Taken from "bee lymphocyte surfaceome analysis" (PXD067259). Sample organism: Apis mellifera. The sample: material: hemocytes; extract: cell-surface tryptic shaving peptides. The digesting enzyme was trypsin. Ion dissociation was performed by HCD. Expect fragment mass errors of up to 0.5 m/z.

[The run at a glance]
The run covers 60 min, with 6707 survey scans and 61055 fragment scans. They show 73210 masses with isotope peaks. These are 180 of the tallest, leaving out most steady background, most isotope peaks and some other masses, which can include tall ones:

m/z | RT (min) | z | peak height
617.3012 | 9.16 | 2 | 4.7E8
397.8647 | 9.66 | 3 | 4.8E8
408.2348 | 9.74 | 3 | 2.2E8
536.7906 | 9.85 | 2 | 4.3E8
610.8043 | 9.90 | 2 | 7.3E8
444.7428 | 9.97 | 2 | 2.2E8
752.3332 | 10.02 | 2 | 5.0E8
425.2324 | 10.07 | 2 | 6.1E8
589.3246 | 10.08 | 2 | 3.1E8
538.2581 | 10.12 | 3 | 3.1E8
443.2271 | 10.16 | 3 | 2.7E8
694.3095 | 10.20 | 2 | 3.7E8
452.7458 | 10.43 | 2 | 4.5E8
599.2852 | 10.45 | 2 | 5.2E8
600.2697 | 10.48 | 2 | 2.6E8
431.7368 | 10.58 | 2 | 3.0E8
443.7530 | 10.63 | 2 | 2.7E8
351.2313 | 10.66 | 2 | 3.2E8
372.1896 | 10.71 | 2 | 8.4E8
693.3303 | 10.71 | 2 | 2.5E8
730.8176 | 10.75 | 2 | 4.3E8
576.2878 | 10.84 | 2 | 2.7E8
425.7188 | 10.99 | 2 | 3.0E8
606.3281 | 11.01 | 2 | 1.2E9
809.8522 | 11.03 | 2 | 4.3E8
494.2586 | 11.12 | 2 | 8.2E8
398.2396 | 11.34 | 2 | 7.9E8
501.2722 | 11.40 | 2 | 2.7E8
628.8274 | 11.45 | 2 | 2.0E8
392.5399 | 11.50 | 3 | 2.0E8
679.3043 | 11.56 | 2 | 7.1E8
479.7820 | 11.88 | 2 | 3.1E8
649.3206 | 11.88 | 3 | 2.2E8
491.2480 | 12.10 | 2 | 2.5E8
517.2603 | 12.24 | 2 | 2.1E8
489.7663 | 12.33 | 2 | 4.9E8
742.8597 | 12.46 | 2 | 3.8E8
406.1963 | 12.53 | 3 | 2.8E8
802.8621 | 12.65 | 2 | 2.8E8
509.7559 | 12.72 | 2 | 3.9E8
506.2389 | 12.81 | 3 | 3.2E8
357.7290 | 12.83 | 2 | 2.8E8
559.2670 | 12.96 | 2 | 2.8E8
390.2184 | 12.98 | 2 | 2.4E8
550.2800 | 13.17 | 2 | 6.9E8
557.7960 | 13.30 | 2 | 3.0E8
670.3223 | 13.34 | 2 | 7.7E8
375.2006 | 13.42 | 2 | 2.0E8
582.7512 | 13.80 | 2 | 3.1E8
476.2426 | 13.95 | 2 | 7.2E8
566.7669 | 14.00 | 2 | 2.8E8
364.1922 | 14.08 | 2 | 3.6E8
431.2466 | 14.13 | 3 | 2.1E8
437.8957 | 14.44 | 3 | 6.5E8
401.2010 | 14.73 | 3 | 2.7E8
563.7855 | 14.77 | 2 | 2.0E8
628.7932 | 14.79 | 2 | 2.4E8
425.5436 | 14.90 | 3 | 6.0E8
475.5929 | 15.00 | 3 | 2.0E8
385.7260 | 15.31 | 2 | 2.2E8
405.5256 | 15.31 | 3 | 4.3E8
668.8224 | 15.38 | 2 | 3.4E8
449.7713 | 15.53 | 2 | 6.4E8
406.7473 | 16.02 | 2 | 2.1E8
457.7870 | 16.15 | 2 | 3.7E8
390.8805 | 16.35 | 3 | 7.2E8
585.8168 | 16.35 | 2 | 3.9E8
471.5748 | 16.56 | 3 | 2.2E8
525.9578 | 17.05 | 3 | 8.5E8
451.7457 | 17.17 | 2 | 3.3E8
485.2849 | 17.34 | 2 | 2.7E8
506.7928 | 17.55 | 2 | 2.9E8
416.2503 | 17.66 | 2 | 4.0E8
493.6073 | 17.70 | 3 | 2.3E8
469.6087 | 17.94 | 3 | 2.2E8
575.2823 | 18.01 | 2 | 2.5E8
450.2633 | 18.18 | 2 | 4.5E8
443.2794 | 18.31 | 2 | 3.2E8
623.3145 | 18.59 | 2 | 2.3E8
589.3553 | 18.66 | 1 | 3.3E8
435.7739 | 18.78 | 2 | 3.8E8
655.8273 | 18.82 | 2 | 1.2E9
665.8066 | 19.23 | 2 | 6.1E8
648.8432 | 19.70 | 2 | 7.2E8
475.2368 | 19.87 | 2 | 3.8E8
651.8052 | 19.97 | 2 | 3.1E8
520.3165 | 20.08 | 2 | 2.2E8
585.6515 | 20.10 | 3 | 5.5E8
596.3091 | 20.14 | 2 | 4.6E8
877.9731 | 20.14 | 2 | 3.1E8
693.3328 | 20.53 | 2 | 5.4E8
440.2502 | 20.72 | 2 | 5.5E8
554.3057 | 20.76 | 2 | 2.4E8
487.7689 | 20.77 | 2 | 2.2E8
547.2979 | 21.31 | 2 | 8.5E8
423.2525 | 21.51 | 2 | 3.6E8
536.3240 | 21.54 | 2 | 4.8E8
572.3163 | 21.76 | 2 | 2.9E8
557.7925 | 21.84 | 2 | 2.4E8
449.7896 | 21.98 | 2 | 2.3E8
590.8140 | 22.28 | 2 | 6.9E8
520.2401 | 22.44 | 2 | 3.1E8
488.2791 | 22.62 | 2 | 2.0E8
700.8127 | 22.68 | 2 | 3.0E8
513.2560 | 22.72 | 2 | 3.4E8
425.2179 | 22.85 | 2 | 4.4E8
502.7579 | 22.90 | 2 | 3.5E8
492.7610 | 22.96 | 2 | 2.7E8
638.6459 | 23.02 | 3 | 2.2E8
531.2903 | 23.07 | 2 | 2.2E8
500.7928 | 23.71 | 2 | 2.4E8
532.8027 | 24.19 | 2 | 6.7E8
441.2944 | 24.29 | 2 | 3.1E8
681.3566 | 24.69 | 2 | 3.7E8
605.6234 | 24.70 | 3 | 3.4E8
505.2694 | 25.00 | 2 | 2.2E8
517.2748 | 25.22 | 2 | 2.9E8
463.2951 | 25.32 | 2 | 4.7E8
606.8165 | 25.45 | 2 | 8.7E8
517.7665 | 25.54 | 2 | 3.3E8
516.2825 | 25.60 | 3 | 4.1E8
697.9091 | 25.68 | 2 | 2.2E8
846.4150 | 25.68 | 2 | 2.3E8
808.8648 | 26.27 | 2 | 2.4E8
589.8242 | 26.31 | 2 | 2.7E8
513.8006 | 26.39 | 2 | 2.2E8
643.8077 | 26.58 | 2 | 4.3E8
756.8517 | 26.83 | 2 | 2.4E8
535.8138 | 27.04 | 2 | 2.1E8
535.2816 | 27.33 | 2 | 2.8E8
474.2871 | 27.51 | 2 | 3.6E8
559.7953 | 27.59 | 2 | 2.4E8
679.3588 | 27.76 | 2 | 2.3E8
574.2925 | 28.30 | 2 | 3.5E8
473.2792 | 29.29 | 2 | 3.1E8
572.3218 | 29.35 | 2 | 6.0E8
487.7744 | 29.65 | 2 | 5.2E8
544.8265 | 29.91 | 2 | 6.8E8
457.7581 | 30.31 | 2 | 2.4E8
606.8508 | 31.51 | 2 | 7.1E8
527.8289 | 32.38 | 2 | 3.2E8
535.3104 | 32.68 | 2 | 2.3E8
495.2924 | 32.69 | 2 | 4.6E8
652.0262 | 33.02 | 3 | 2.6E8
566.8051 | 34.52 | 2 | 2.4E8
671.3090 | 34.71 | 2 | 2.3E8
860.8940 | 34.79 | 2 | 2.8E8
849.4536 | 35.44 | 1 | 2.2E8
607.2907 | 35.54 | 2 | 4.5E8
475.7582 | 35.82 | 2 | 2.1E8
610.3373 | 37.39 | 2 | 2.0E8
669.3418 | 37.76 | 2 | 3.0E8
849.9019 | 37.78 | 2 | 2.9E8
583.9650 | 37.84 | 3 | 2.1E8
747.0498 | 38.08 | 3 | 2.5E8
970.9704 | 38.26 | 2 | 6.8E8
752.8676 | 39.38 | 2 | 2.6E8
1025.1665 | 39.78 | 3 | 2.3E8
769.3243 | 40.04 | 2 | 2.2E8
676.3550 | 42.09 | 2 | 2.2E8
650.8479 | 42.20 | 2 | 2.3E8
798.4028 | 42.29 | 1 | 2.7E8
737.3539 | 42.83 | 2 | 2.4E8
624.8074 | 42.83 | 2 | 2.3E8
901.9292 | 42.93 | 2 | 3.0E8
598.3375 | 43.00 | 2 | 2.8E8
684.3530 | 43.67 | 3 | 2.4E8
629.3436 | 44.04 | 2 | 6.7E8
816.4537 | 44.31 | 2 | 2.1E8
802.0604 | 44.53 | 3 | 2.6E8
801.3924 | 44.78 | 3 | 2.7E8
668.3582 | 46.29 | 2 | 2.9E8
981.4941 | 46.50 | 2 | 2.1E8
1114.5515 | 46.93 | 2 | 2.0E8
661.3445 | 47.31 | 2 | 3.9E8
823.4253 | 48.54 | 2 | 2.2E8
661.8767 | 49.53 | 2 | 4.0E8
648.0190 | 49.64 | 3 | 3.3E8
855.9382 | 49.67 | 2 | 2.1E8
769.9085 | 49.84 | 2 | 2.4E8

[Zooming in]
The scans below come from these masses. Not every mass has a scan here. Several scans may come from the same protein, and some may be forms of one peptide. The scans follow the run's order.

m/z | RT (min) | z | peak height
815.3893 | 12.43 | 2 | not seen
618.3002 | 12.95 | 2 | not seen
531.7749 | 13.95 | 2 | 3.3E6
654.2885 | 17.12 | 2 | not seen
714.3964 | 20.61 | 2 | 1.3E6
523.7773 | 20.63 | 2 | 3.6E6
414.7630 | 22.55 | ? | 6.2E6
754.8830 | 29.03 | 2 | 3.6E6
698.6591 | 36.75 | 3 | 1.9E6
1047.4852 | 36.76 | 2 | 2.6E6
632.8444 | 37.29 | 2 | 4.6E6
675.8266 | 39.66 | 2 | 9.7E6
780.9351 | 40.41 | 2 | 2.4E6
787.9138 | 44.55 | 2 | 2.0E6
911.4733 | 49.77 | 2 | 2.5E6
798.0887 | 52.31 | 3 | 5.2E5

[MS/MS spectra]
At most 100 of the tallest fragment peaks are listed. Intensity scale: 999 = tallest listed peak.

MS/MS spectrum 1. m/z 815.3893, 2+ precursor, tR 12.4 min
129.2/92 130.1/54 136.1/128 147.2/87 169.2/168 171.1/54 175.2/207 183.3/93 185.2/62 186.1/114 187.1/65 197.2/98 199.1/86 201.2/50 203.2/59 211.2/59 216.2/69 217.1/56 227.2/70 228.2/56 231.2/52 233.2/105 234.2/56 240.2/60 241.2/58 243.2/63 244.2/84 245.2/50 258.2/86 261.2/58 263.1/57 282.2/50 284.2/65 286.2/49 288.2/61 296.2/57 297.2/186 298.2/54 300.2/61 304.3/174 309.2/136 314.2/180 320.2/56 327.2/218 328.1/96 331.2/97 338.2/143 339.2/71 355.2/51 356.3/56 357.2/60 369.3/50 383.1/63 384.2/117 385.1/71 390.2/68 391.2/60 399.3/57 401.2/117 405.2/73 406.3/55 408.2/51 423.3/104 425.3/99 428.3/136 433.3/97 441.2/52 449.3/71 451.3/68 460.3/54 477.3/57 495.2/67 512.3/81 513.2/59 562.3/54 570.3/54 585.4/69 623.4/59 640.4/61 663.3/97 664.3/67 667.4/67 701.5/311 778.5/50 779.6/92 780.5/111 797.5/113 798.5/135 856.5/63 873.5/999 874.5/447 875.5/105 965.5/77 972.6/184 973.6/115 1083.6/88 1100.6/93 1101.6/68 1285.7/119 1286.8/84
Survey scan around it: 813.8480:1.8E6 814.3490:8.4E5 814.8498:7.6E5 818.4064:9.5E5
First choice: ESQGQQVPITEEER 0.99
From: Presenilin (LOC413169, A0A7M7R8A0)
Peak identities: y1 +R at 175.2, y2 +E at 304.3, y3 +E at 433.3, y4 +E at 562.3, y5 +T at 663.3, y7 +PI at 873.5, y8 +V at 972.6, y9 +Q at 1100.6, y11 +GQ at 1285.7, b2 +ES at 217.1, y2-H2O at 286.2, y7-NH3 at 856.5, y9-NH3 at 1083.6, b2-H2O at 199.1, b3-H2O at 327.2, b4-H2O at 384.2, b5-H2O at 512.3, b6-H2O at 640.4, y7 isotope at 874.5, y8 isotope at 973.6, y9 isotope at 1101.6, y11 isotope at 1286.8

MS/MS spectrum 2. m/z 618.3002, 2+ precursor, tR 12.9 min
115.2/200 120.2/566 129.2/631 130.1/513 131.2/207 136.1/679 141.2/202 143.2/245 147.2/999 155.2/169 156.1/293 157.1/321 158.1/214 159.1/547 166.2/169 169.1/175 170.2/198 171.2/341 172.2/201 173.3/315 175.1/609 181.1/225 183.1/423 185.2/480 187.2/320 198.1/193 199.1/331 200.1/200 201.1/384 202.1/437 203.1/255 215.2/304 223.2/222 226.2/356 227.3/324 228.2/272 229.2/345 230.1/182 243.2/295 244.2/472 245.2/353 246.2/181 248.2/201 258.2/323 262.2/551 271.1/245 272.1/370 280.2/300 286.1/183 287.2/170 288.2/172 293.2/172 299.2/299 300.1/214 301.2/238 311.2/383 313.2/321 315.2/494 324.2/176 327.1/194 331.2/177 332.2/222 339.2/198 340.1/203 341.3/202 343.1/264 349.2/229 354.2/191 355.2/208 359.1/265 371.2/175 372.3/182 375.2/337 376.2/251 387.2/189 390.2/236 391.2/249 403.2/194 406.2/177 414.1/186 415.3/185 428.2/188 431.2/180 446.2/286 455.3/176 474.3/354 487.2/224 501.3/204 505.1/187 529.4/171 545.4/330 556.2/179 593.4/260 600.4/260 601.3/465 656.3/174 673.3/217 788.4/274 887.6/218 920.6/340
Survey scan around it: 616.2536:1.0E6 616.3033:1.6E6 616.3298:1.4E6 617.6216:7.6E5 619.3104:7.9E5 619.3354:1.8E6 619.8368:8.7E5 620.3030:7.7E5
First choice: SNM[Oxidation]VDQAVLDK 0.99
From: arginine kinase (550932, A0A7M7GQF0)
Peak identities: y1 +K at 147.2, y2 +D at 262.2, y3 +L at 375.2, y4 +V at 474.3, y5 +A at 545.4, y7 +DQ at 788.4, y8 +V at 887.6, b2 +SN at 202.1, b3 +M[Oxidation] at 349.2, y1-H2O at 129.2, b3-H2O at 331.2, b3-NH3 at 332.2, b4-NH3 at 431.2, b6-H2O or y6 at 673.3

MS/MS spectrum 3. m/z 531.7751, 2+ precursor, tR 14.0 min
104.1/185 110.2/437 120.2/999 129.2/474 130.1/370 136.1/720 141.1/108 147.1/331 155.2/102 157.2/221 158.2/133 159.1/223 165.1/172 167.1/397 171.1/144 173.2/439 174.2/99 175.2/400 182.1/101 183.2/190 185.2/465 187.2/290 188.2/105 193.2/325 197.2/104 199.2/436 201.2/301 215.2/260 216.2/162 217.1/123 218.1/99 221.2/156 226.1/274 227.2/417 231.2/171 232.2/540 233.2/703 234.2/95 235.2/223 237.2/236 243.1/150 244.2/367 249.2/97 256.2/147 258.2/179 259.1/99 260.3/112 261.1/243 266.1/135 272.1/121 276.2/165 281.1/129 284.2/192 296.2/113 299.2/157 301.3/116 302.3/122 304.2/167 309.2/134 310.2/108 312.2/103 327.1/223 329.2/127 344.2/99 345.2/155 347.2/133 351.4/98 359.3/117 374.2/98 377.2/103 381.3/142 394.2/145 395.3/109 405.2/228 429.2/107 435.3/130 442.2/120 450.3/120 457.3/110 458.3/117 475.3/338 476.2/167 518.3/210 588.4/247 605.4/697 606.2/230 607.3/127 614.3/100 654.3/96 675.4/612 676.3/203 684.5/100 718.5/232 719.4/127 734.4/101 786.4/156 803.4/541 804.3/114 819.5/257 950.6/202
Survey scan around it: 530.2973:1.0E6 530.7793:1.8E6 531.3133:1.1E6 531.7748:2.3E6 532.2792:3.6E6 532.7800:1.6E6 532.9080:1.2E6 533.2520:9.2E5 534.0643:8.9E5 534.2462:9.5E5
First choice: ENTLSLTER 0.99
From: Presenilin (LOC413169, A0A7M7R8A0)
Peak identities: y1 +R at 175.2, y2 +E at 304.2, y3 +T at 405.2, y4 +L at 518.3, y5 +S at 605.4, y6 +L at 718.5, y7 +T at 819.5, b2 +EN at 244.2, b3 +T at 345.2, b4 +L at 458.3, y1-H2O at 157.2, b2-H2O at 226.1, b2-NH3 at 227.2, b3-H2O at 327.1, y5 isotope at 606.2, y6 isotope at 719.4

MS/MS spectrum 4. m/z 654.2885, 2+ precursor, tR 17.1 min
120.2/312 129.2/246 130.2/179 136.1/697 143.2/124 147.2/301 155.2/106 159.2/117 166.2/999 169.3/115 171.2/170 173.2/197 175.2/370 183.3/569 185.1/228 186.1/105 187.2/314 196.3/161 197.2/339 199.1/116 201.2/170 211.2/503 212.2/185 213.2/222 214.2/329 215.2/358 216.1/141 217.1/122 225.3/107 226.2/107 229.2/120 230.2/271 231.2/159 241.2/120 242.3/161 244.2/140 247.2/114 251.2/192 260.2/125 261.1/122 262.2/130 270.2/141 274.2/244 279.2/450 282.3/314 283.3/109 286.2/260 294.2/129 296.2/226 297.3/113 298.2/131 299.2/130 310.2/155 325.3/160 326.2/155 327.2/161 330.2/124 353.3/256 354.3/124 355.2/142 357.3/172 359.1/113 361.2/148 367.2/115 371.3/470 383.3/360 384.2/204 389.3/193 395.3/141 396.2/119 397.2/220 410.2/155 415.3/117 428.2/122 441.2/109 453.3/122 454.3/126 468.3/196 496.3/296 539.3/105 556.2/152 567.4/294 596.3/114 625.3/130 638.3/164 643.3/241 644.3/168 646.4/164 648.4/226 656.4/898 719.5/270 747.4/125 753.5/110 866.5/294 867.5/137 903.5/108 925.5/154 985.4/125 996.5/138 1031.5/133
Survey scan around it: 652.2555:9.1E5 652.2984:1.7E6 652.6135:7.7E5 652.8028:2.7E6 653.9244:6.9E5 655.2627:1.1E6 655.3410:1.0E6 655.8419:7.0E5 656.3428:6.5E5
First choice: no reliable match

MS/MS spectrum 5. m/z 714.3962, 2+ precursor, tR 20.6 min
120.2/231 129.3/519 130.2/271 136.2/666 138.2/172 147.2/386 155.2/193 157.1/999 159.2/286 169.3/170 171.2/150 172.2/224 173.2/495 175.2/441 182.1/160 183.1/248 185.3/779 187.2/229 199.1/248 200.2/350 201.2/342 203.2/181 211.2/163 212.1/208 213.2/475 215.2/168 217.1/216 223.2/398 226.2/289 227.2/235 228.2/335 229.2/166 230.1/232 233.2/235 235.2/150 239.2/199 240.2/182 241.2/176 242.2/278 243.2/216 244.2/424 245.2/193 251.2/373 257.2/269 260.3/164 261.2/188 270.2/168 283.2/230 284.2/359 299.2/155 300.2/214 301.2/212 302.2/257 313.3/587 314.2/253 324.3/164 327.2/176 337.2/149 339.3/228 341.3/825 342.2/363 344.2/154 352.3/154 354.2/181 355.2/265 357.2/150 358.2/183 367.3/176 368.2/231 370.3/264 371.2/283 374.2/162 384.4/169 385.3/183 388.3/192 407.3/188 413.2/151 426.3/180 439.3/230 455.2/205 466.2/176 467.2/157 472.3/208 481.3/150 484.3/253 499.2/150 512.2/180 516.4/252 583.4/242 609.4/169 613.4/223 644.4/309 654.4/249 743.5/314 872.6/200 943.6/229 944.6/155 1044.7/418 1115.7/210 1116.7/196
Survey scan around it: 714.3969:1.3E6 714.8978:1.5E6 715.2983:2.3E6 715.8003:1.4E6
First choice: AIQATAEVQQQLK 0.99
From: Phosphotriesterase-related protein isoform X1 (411691, A0A7M7R590)
Peak identities: y1 +K at 147.2, y2 +L at 260.3, y3 +Q at 388.3, y4 +Q at 516.4, y5 +Q at 644.4, y6 +V at 743.5, y7 +E at 872.6, y8 +A at 943.6, y8^2+ at 472.3, y9 +T at 1044.7, y10 +A at 1115.7, b2 +AI at 185.3, b3 +Q at 313.3, b4 +A at 384.4, y2-H2O at 242.2, y3-H2O at 370.3, b4-NH3 at 367.3, a2 at 157.1, y8 isotope at 944.6

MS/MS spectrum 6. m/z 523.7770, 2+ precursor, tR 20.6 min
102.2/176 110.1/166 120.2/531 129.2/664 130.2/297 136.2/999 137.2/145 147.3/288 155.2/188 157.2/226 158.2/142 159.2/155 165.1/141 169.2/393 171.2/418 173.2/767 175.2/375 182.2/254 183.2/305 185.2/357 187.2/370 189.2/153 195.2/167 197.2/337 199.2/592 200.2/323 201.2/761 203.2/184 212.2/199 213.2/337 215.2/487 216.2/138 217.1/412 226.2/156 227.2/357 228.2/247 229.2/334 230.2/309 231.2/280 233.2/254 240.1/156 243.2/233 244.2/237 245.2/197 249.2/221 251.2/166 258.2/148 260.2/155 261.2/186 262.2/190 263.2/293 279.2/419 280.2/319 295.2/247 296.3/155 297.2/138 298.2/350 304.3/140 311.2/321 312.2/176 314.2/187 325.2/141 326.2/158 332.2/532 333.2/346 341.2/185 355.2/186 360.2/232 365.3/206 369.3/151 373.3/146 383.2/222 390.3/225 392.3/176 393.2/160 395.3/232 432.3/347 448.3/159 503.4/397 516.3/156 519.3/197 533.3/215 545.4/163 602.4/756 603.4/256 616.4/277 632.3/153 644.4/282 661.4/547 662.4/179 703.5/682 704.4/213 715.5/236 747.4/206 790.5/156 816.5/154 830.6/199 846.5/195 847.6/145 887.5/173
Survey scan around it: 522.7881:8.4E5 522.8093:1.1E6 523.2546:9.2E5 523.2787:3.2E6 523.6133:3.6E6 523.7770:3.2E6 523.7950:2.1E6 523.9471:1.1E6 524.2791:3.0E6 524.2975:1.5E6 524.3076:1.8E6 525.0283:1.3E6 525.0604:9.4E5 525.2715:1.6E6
First choice: TDDLGLVTGR 0.90
From: Presenilin (LOC413169, A0A7M7R8A0)
Peak identities: y1 +R at 175.2, y4 +VTG at 432.3, y5 +L at 545.4, y6 +G at 602.4, y7 +L at 715.5, y8 +D at 830.6, b2 +TD at 217.1, b3 +D at 332.2, b3-H2O at 314.2, a2 at 189.2, y6 isotope at 603.4

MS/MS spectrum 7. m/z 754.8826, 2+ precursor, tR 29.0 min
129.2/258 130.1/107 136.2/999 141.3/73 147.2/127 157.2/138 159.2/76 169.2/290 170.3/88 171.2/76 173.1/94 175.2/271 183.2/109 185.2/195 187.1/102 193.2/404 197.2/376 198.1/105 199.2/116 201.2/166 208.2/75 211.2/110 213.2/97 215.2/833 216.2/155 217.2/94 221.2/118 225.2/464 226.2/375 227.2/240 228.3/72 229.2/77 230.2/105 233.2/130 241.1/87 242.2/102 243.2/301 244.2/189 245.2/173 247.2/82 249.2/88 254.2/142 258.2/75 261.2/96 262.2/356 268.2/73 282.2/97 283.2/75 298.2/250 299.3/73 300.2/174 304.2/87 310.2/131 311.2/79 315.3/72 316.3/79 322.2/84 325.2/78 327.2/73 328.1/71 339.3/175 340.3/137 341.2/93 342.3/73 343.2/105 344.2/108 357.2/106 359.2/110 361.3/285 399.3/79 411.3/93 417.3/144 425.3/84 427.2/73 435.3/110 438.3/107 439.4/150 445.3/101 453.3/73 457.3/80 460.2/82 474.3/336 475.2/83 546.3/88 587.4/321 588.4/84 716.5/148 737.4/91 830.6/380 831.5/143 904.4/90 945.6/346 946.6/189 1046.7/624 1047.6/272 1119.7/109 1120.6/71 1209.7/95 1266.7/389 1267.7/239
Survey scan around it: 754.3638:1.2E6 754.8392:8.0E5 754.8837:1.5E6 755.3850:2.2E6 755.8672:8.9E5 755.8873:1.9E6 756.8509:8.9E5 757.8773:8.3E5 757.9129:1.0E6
First choice: ELGYTDNEILVSR 0.99
From: polyribonucleotide nucleotidyltransferase (LOC413542, A0A7M7GWU4)
Peak identities: y1 +R at 175.2, y2 +S at 262.2, y3 +V at 361.3, y4 +L at 474.3, y5 +I at 587.4, y6 +E at 716.5, y7 +N at 830.6, y8 +D at 945.6, y9 +T at 1046.7, y10 +Y at 1209.7, y11 +G at 1266.7, b2 +EL at 243.2, b3 +G at 300.2, y1-H2O at 157.2, y3-H2O at 343.2, y3-NH3 at 344.2, y4-NH3 at 457.3, b2-H2O at 225.2, b3-H2O at 282.2, b4-H2O at 445.3, b5-H2O at 546.3, b8-H2O at 904.4, a2 at 215.2, a4 at 435.3, immonium Y at 136.2, y4 isotope at 475.2, y5 isotope at 588.4, y7 isotope at 831.5, y8 isotope at 946.6, y9 isotope at 1047.6, y11 isotope at 1267.7

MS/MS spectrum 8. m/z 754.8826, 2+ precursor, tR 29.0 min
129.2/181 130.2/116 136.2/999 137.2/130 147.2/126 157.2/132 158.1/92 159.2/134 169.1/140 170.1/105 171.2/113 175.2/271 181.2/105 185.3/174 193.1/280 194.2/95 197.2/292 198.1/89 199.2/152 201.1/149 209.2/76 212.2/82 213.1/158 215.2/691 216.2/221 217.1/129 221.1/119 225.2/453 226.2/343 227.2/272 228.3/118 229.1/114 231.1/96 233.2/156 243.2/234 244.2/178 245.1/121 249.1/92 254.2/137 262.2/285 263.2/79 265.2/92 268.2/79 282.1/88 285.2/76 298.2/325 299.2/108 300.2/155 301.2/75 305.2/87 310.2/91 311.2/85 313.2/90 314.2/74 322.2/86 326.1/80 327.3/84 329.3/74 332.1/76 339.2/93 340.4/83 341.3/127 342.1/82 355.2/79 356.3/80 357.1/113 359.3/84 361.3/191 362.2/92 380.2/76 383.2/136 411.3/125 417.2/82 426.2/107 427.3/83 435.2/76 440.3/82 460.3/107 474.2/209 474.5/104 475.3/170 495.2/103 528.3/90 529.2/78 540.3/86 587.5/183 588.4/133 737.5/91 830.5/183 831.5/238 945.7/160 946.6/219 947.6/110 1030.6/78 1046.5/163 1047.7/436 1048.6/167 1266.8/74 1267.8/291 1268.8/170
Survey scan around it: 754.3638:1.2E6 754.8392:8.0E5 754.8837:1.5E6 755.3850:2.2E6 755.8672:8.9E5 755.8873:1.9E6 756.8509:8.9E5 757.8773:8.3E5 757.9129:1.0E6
Same precursor as scan 7 and at about the same time. Shared peaks include that scan's y2, y3, y4, y5, y7, y8, y9 and y11.
First choice: ELGYTDNEILVSR 0.99
From: polyribonucleotide nucleotidyltransferase (LOC413542, A0A7M7GWU4)
Peak identities: y1 +R at 175.2, y2 +S at 262.2, y3 +V at 361.3, y4 +L at 474.2, y5 +I at 587.5, y7 +NE at 830.5, y8 +D at 945.7, y9 +T at 1046.5, y11 +GY at 1266.8, b2 +EL at 243.2, b3 +G at 300.2, y1-H2O at 157.2, b2-H2O at 225.2, b3-H2O at 282.1, a2 at 215.2, a4 at 435.2, immonium Y at 136.2

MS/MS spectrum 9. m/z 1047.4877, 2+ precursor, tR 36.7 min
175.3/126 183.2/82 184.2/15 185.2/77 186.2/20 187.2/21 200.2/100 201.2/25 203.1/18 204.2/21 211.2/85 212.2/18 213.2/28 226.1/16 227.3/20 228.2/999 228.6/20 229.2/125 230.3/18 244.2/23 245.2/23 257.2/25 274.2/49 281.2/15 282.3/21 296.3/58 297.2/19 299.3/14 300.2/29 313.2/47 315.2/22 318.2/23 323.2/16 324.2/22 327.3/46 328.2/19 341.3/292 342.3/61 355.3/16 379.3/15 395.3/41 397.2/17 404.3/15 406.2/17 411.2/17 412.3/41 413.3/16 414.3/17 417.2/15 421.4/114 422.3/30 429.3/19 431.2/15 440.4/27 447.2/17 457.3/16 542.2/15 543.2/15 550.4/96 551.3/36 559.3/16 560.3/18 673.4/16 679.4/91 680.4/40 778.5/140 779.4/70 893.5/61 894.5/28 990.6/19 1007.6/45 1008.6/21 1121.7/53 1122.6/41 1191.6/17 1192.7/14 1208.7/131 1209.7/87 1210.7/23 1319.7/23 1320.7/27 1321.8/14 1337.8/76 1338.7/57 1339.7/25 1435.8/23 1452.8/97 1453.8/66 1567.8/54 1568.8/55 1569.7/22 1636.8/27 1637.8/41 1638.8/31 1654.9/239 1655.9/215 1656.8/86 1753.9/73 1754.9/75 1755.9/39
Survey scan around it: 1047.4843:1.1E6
First choice: LNIVSDDESNNDVEEFVR 0.99
From: polyribonucleotide nucleotidyltransferase (LOC413542, A0A7M7GWU4)
Peak identities: y1 +R at 175.3, y2 +V at 274.2, y3 +F at 421.4, y4 +E at 550.4, y5 +E at 679.4, y6 +V at 778.5, y7 +D at 893.5, y8 +N at 1007.6, y9 +N at 1121.7, y10 +S at 1208.7, y11 +E at 1337.8, y12 +D at 1452.8, y13 +D at 1567.8, y14 +S at 1654.9, y15 +V at 1753.9, b2 +LN at 228.2, b3 +I at 341.3, b4 +V at 440.4, y2-NH3 at 257.2, y11-H2O at 1319.7, y11-NH3 at 1320.7, y12-NH3 at 1435.8, y14-H2O at 1636.8, y14-NH3 at 1637.8, b2-NH3 at 211.2, b3-NH3 at 324.2, a2 at 200.2, a3 at 313.2, a4 at 412.3, y4 isotope at 551.3, y5 isotope at 680.4, y6 isotope at 779.4, y7 isotope at 894.5, y8 isotope at 1008.6, y9 isotope at 1122.6, y10 isotope at 1209.7, y11-NH3 isotope at 1321.8, y11 isotope at 1338.7, y12 isotope at 1453.8, y13 isotope at 1568.8, y14-NH3 isotope at 1638.8, y15 isotope at 1754.9

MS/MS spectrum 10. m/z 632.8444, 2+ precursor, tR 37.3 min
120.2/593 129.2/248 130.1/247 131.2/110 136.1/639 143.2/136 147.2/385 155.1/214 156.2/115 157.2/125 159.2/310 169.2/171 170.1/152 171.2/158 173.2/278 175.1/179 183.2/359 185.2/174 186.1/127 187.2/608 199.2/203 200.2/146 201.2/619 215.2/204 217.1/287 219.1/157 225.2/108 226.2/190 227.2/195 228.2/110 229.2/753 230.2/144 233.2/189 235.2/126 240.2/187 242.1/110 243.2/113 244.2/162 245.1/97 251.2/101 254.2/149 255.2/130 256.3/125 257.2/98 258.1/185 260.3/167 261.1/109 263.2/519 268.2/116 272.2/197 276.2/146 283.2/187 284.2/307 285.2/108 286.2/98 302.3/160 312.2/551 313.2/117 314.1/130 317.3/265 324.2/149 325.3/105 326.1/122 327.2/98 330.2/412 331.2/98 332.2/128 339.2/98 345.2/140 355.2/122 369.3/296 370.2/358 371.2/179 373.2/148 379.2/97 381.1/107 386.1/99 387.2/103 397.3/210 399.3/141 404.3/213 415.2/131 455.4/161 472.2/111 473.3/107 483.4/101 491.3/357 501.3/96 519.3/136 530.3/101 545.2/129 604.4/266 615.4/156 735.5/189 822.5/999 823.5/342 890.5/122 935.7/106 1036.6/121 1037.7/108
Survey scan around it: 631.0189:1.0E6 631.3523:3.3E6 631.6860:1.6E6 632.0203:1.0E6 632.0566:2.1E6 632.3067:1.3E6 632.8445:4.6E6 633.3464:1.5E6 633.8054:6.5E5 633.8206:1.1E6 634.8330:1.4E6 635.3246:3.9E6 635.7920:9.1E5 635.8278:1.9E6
First choice: LDTISMLSSGIK 0.99
From: polyribonucleotide nucleotidyltransferase (LOC413542, A0A7M7GWU4)
Peak identities: y1 +K at 147.2, y2 +I at 260.3, y3 +G at 317.3, y4 +S at 404.3, y5 +S at 491.3, y6 +L at 604.4, y7 +M at 735.5, y8 +S at 822.5, y9 +I at 935.7, y10 +T at 1036.6, b2 +LD at 229.2, b3 +T at 330.2, b5 +IS at 530.3, y1-H2O at 129.2, y2-NH3 at 243.2, b3-H2O at 312.2, a2 at 201.2, a3 at 302.3, y8 isotope at 823.5

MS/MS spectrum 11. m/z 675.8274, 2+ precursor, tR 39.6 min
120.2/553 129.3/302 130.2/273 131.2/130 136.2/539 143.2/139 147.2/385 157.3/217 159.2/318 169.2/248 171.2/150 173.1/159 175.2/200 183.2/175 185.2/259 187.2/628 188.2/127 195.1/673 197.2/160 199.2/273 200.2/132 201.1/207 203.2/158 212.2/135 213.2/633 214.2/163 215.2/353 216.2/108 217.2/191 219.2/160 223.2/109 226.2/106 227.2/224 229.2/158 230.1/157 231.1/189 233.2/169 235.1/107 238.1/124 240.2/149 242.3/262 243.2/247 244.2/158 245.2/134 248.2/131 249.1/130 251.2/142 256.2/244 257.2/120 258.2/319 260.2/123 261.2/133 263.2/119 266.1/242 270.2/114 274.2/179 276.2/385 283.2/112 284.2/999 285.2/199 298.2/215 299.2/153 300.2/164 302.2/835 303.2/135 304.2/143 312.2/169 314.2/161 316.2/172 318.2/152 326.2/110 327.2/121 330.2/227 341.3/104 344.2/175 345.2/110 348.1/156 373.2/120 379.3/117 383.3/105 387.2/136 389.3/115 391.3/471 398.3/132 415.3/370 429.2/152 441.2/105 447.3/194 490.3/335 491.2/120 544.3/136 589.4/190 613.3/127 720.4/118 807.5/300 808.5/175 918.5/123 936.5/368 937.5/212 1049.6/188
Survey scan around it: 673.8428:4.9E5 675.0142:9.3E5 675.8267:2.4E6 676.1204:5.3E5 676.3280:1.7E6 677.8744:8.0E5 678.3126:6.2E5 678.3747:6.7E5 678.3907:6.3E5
First choice: [Acetyl]-TSAIESMVVDEK 0.99
From: Histone deacetylase complex subunit SAP18 (LOC100576967, A0A7M7H7J7)
Peak identities: y1 +K at 147.2, y2 +E at 276.2, y3 +D at 391.3, y4 +V at 490.3, y5 +V at 589.4, y6 +M at 720.4, y7 +S at 807.5, y8 +E at 936.5, y9 +I at 1049.6, b2 +[Acetyl]-TS at 231.1, b3 +A at 302.2, b4 +I at 415.3, b5 +E at 544.3, y2-H2O at 258.2, y3-H2O at 373.2, y8-H2O at 918.5, b2-H2O at 213.2, b3-H2O at 284.2, b6-H2O at 613.3, a2 at 203.2, a3 at 274.2, a4 at 387.2, y4 isotope at 491.2, y7 isotope at 808.5, y8 isotope at 937.5

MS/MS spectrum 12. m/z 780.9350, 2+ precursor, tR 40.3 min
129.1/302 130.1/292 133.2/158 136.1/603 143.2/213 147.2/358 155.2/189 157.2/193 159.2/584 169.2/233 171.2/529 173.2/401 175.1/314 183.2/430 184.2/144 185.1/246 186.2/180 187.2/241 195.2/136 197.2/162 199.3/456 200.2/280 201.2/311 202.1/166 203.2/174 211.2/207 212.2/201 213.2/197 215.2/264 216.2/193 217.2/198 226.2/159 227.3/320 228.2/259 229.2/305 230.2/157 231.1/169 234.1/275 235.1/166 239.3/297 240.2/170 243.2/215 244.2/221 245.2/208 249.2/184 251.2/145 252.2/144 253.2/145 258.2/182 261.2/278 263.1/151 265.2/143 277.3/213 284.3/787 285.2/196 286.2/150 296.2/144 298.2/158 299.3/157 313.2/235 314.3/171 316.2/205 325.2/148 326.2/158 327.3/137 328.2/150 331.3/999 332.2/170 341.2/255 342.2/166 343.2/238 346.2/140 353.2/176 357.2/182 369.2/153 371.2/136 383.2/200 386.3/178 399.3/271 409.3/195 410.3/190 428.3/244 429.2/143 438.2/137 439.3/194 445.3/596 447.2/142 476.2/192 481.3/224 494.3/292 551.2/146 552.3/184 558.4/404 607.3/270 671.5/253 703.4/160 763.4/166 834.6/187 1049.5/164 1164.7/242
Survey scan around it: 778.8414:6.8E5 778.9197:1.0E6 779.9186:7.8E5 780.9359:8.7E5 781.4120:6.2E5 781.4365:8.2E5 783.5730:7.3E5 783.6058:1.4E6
First choice: IGLIDNTYIINPSK 0.99
From: polyribonucleotide nucleotidyltransferase (LOC413542, A0A7M7GWU4)
Peak identities: y1 +K at 147.2, y2 +S at 234.1, y3 +P at 331.3, y4 +N at 445.3, y5 +I at 558.4, y6 +I at 671.5, y7 +Y at 834.6, y9 +NT at 1049.5, y10 +D at 1164.7, b2 +IG at 171.2, b3 +L at 284.3, y1-H2O at 129.1, y2-NH3 at 217.2, y3-H2O at 313.2, y4-NH3 at 428.3, b5-H2O at 494.3, a2 at 143.2, immonium Y at 136.1

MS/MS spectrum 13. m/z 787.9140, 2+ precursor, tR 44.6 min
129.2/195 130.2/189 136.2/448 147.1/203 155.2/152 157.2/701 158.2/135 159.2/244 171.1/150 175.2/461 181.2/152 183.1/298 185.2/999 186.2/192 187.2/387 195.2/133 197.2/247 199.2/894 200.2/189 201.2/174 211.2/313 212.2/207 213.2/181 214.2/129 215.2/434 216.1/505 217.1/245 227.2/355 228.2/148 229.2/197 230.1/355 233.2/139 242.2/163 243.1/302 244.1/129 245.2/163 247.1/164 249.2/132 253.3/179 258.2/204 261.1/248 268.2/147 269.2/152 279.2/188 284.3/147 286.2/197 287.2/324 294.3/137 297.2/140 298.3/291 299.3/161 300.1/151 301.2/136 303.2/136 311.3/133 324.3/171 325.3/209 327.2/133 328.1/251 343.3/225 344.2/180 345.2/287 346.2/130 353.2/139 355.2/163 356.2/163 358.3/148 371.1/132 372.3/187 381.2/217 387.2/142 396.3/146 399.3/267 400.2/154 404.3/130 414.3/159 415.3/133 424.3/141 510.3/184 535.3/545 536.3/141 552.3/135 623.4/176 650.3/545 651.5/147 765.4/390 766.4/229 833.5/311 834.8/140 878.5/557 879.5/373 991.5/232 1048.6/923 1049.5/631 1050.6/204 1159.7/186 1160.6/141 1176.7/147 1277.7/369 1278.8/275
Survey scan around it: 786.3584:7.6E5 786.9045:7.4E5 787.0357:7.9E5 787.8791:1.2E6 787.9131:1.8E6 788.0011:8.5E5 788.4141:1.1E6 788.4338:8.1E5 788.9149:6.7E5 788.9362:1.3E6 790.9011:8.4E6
First choice: ALITQGILDDMTQR 0.99
From: UDP-N-acetylglucosamine diphosphorylase (551964, A0A7M7R8U1)
Peak identities: y1 +R at 175.2, y2 +Q at 303.2, y3 +T at 404.3, y4 +M at 535.3, y5 +D at 650.3, y6 +D at 765.4, y7 +L at 878.5, y8 +I at 991.5, y9 +G at 1048.6, y10 +Q at 1176.7, y11 +T at 1277.7, b2 +AL at 185.2, b3 +I at 298.3, b4 +T at 399.3, y2-NH3 at 286.2, y3-NH3 at 387.2, b4-H2O at 381.2, b5-NH3 at 510.3, a2 at 157.2, y4 isotope at 536.3, y5 isotope at 651.5, y6 isotope at 766.4, y7 isotope at 879.5, y9 isotope at 1049.5, y11 isotope at 1278.8

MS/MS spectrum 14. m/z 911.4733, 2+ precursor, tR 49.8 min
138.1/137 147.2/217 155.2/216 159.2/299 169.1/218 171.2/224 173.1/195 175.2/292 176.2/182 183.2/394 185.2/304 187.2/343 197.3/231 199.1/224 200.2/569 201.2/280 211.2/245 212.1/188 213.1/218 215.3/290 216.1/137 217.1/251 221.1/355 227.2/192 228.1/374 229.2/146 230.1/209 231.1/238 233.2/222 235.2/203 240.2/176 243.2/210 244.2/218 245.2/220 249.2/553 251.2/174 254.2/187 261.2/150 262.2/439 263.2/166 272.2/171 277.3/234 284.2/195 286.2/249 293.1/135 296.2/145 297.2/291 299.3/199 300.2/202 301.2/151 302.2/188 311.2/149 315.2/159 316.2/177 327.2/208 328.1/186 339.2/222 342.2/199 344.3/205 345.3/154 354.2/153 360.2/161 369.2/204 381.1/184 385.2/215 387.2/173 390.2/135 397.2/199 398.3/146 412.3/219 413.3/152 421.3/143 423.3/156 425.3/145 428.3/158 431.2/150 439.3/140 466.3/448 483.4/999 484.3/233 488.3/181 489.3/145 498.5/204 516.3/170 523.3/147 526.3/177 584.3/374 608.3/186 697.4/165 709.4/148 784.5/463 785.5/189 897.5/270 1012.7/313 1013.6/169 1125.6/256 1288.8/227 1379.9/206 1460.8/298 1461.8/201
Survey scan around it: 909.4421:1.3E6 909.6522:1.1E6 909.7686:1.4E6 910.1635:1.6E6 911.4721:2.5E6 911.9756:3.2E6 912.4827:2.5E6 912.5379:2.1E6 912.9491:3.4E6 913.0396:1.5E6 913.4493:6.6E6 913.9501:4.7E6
First choice: FTIGDYLDISITPPNR 0.99
From: Histone deacetylase complex subunit SAP18 (LOC100576967, A0A7M7H7J7)
Peak identities: y1 +R at 175.2, y4 +PPN at 483.4, y5 +T at 584.3, y7 +SI at 784.5, y8 +I at 897.5, y9 +D at 1012.7, y11 +YL at 1288.8, y13 +GD at 1460.8, b2 +FT at 249.2, y2-NH3 at 272.2, y3-NH3 at 369.2, y4-NH3 at 466.3, b2-H2O at 231.1, b3-H2O at 344.3, b5-H2O at 516.3, a2 at 221.1, b6 or y6 at 697.4, y10 or b10 at 1125.6, y4 isotope at 484.3, y7 isotope at 785.5, y9 isotope at 1013.6, y13 isotope at 1461.8

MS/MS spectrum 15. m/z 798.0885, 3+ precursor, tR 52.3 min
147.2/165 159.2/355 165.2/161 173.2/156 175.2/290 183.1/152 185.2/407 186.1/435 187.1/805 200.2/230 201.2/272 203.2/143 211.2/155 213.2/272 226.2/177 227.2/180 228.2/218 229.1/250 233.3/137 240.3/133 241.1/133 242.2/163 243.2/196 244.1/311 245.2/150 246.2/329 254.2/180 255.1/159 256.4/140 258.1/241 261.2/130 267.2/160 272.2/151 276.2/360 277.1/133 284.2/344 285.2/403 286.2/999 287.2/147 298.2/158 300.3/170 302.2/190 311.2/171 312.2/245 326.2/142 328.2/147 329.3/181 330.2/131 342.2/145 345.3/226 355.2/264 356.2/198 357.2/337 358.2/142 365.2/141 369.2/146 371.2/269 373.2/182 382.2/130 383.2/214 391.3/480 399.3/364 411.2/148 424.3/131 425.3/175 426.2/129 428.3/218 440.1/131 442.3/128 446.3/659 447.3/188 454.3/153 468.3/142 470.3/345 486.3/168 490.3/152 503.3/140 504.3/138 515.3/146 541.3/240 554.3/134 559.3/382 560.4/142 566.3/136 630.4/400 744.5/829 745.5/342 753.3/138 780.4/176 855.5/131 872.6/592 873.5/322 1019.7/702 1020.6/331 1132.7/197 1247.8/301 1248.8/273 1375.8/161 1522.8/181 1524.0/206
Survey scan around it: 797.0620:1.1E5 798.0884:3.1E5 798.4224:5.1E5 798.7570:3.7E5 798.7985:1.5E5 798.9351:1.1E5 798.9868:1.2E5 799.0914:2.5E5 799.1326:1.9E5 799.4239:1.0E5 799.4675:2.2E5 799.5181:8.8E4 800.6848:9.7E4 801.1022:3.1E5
First choice: DAVLAAETVFQDLFQNAITVAR 0.99
From: Group XIIA secretory phospholipase A2 (LOC409614, A0A7M7R5G3)
Peak identities: y1 +R at 175.2, y2 +A at 246.2, y3 +V at 345.3, y3^2+ at 173.2, y4 +T at 446.3, y5 +I at 559.3, y6 +A at 630.4, y7 +N at 744.5, y8 +Q at 872.6, y9 +F at 1019.7, y10 +L at 1132.7, y11 +D at 1247.8, y12 +Q at 1375.8, y13 +F at 1522.8, b2 +DA at 187.1, b3 +V at 286.2, b4 +L at 399.3, b5 +A at 470.3, b6 +A at 541.3, y2-H2O at 228.2, y2-NH3 at 229.1, y3-NH3 at 328.2, y4-H2O at 428.3, a2 at 159.2, a3 at 258.1, y4 isotope at 447.3, y5 isotope at 560.4, y7 isotope at 745.5, y8 isotope at 873.5, y9 isotope at 1020.6, y11 isotope at 1248.8, y13 isotope at 1524.0

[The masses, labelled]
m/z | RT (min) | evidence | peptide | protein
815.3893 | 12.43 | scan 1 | ESQGQQVPITEEER | Presenilin (A0A7M7R8A0)
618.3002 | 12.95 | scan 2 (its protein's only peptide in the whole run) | SNM[Oxidation]VDQAVLDK | arginine kinase (A0A7M7GQF0) (rests on one peptide)
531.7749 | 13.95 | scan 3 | ENTLSLTER | Presenilin (A0A7M7R8A0)
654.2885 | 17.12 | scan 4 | unknown | -
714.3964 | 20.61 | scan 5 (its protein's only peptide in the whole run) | AIQATAEVQQQLK | Phosphotriesterase-related protein isoform X1 (A0A7M7R590) (rests on one peptide)
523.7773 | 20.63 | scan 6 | TDDLGLVTGR | Presenilin (A0A7M7R8A0)
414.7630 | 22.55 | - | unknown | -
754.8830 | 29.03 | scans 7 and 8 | ELGYTDNEILVSR | polyribonucleotide nucleotidyltransferase (A0A7M7GWU4)
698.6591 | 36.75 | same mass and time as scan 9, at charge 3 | LNIVSDDESNNDVEEFVR | polyribonucleotide nucleotidyltransferase (A0A7M7GWU4)
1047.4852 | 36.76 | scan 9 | LNIVSDDESNNDVEEFVR | polyribonucleotide nucleotidyltransferase (A0A7M7GWU4)
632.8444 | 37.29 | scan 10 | LDTISMLSSGIK | polyribonucleotide nucleotidyltransferase (A0A7M7GWU4)
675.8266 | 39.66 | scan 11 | [Acetyl]-TSAIESMVVDEK | Histone deacetylase complex subunit SAP18 (A0A7M7H7J7)
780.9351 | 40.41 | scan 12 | IGLIDNTYIINPSK | polyribonucleotide nucleotidyltransferase (A0A7M7GWU4)
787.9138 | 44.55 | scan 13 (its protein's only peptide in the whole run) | ALITQGILDDMTQR | UDP-N-acetylglucosamine diphosphorylase (A0A7M7R8U1) (rests on one peptide)
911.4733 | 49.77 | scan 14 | FTIGDYLDISITPPNR | Histone deacetylase complex subunit SAP18 (A0A7M7H7J7)
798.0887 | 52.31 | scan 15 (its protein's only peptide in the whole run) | DAVLAAETVFQDLFQNAITVAR | Group XIIA secretory phospholipase A2 (A0A7M7R5G3) (rests on one peptide)

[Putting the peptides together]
- Scans 1, 3 and 6: 3 peptides of Presenilin (LOC413169, A0A7M7R8A0). These scans cover residues 26-35, 381-389 and 399-412 of its 500 residues.
- Scans 7, 8, 9, 10 and 12: 4 peptides of polyribonucleotide nucleotidyltransferase (LOC413542, A0A7M7GWU4). These scans cover residues 117-129, 190-203, 268-285 and 404-415 of its 770 residues.
- Scans 11 and 14: 2 peptides of Histone deacetylase complex subunit SAP18 (LOC100576967, A0A7M7H7J7). These scans cover residues 2-13 and 126-141 of its 153 residues.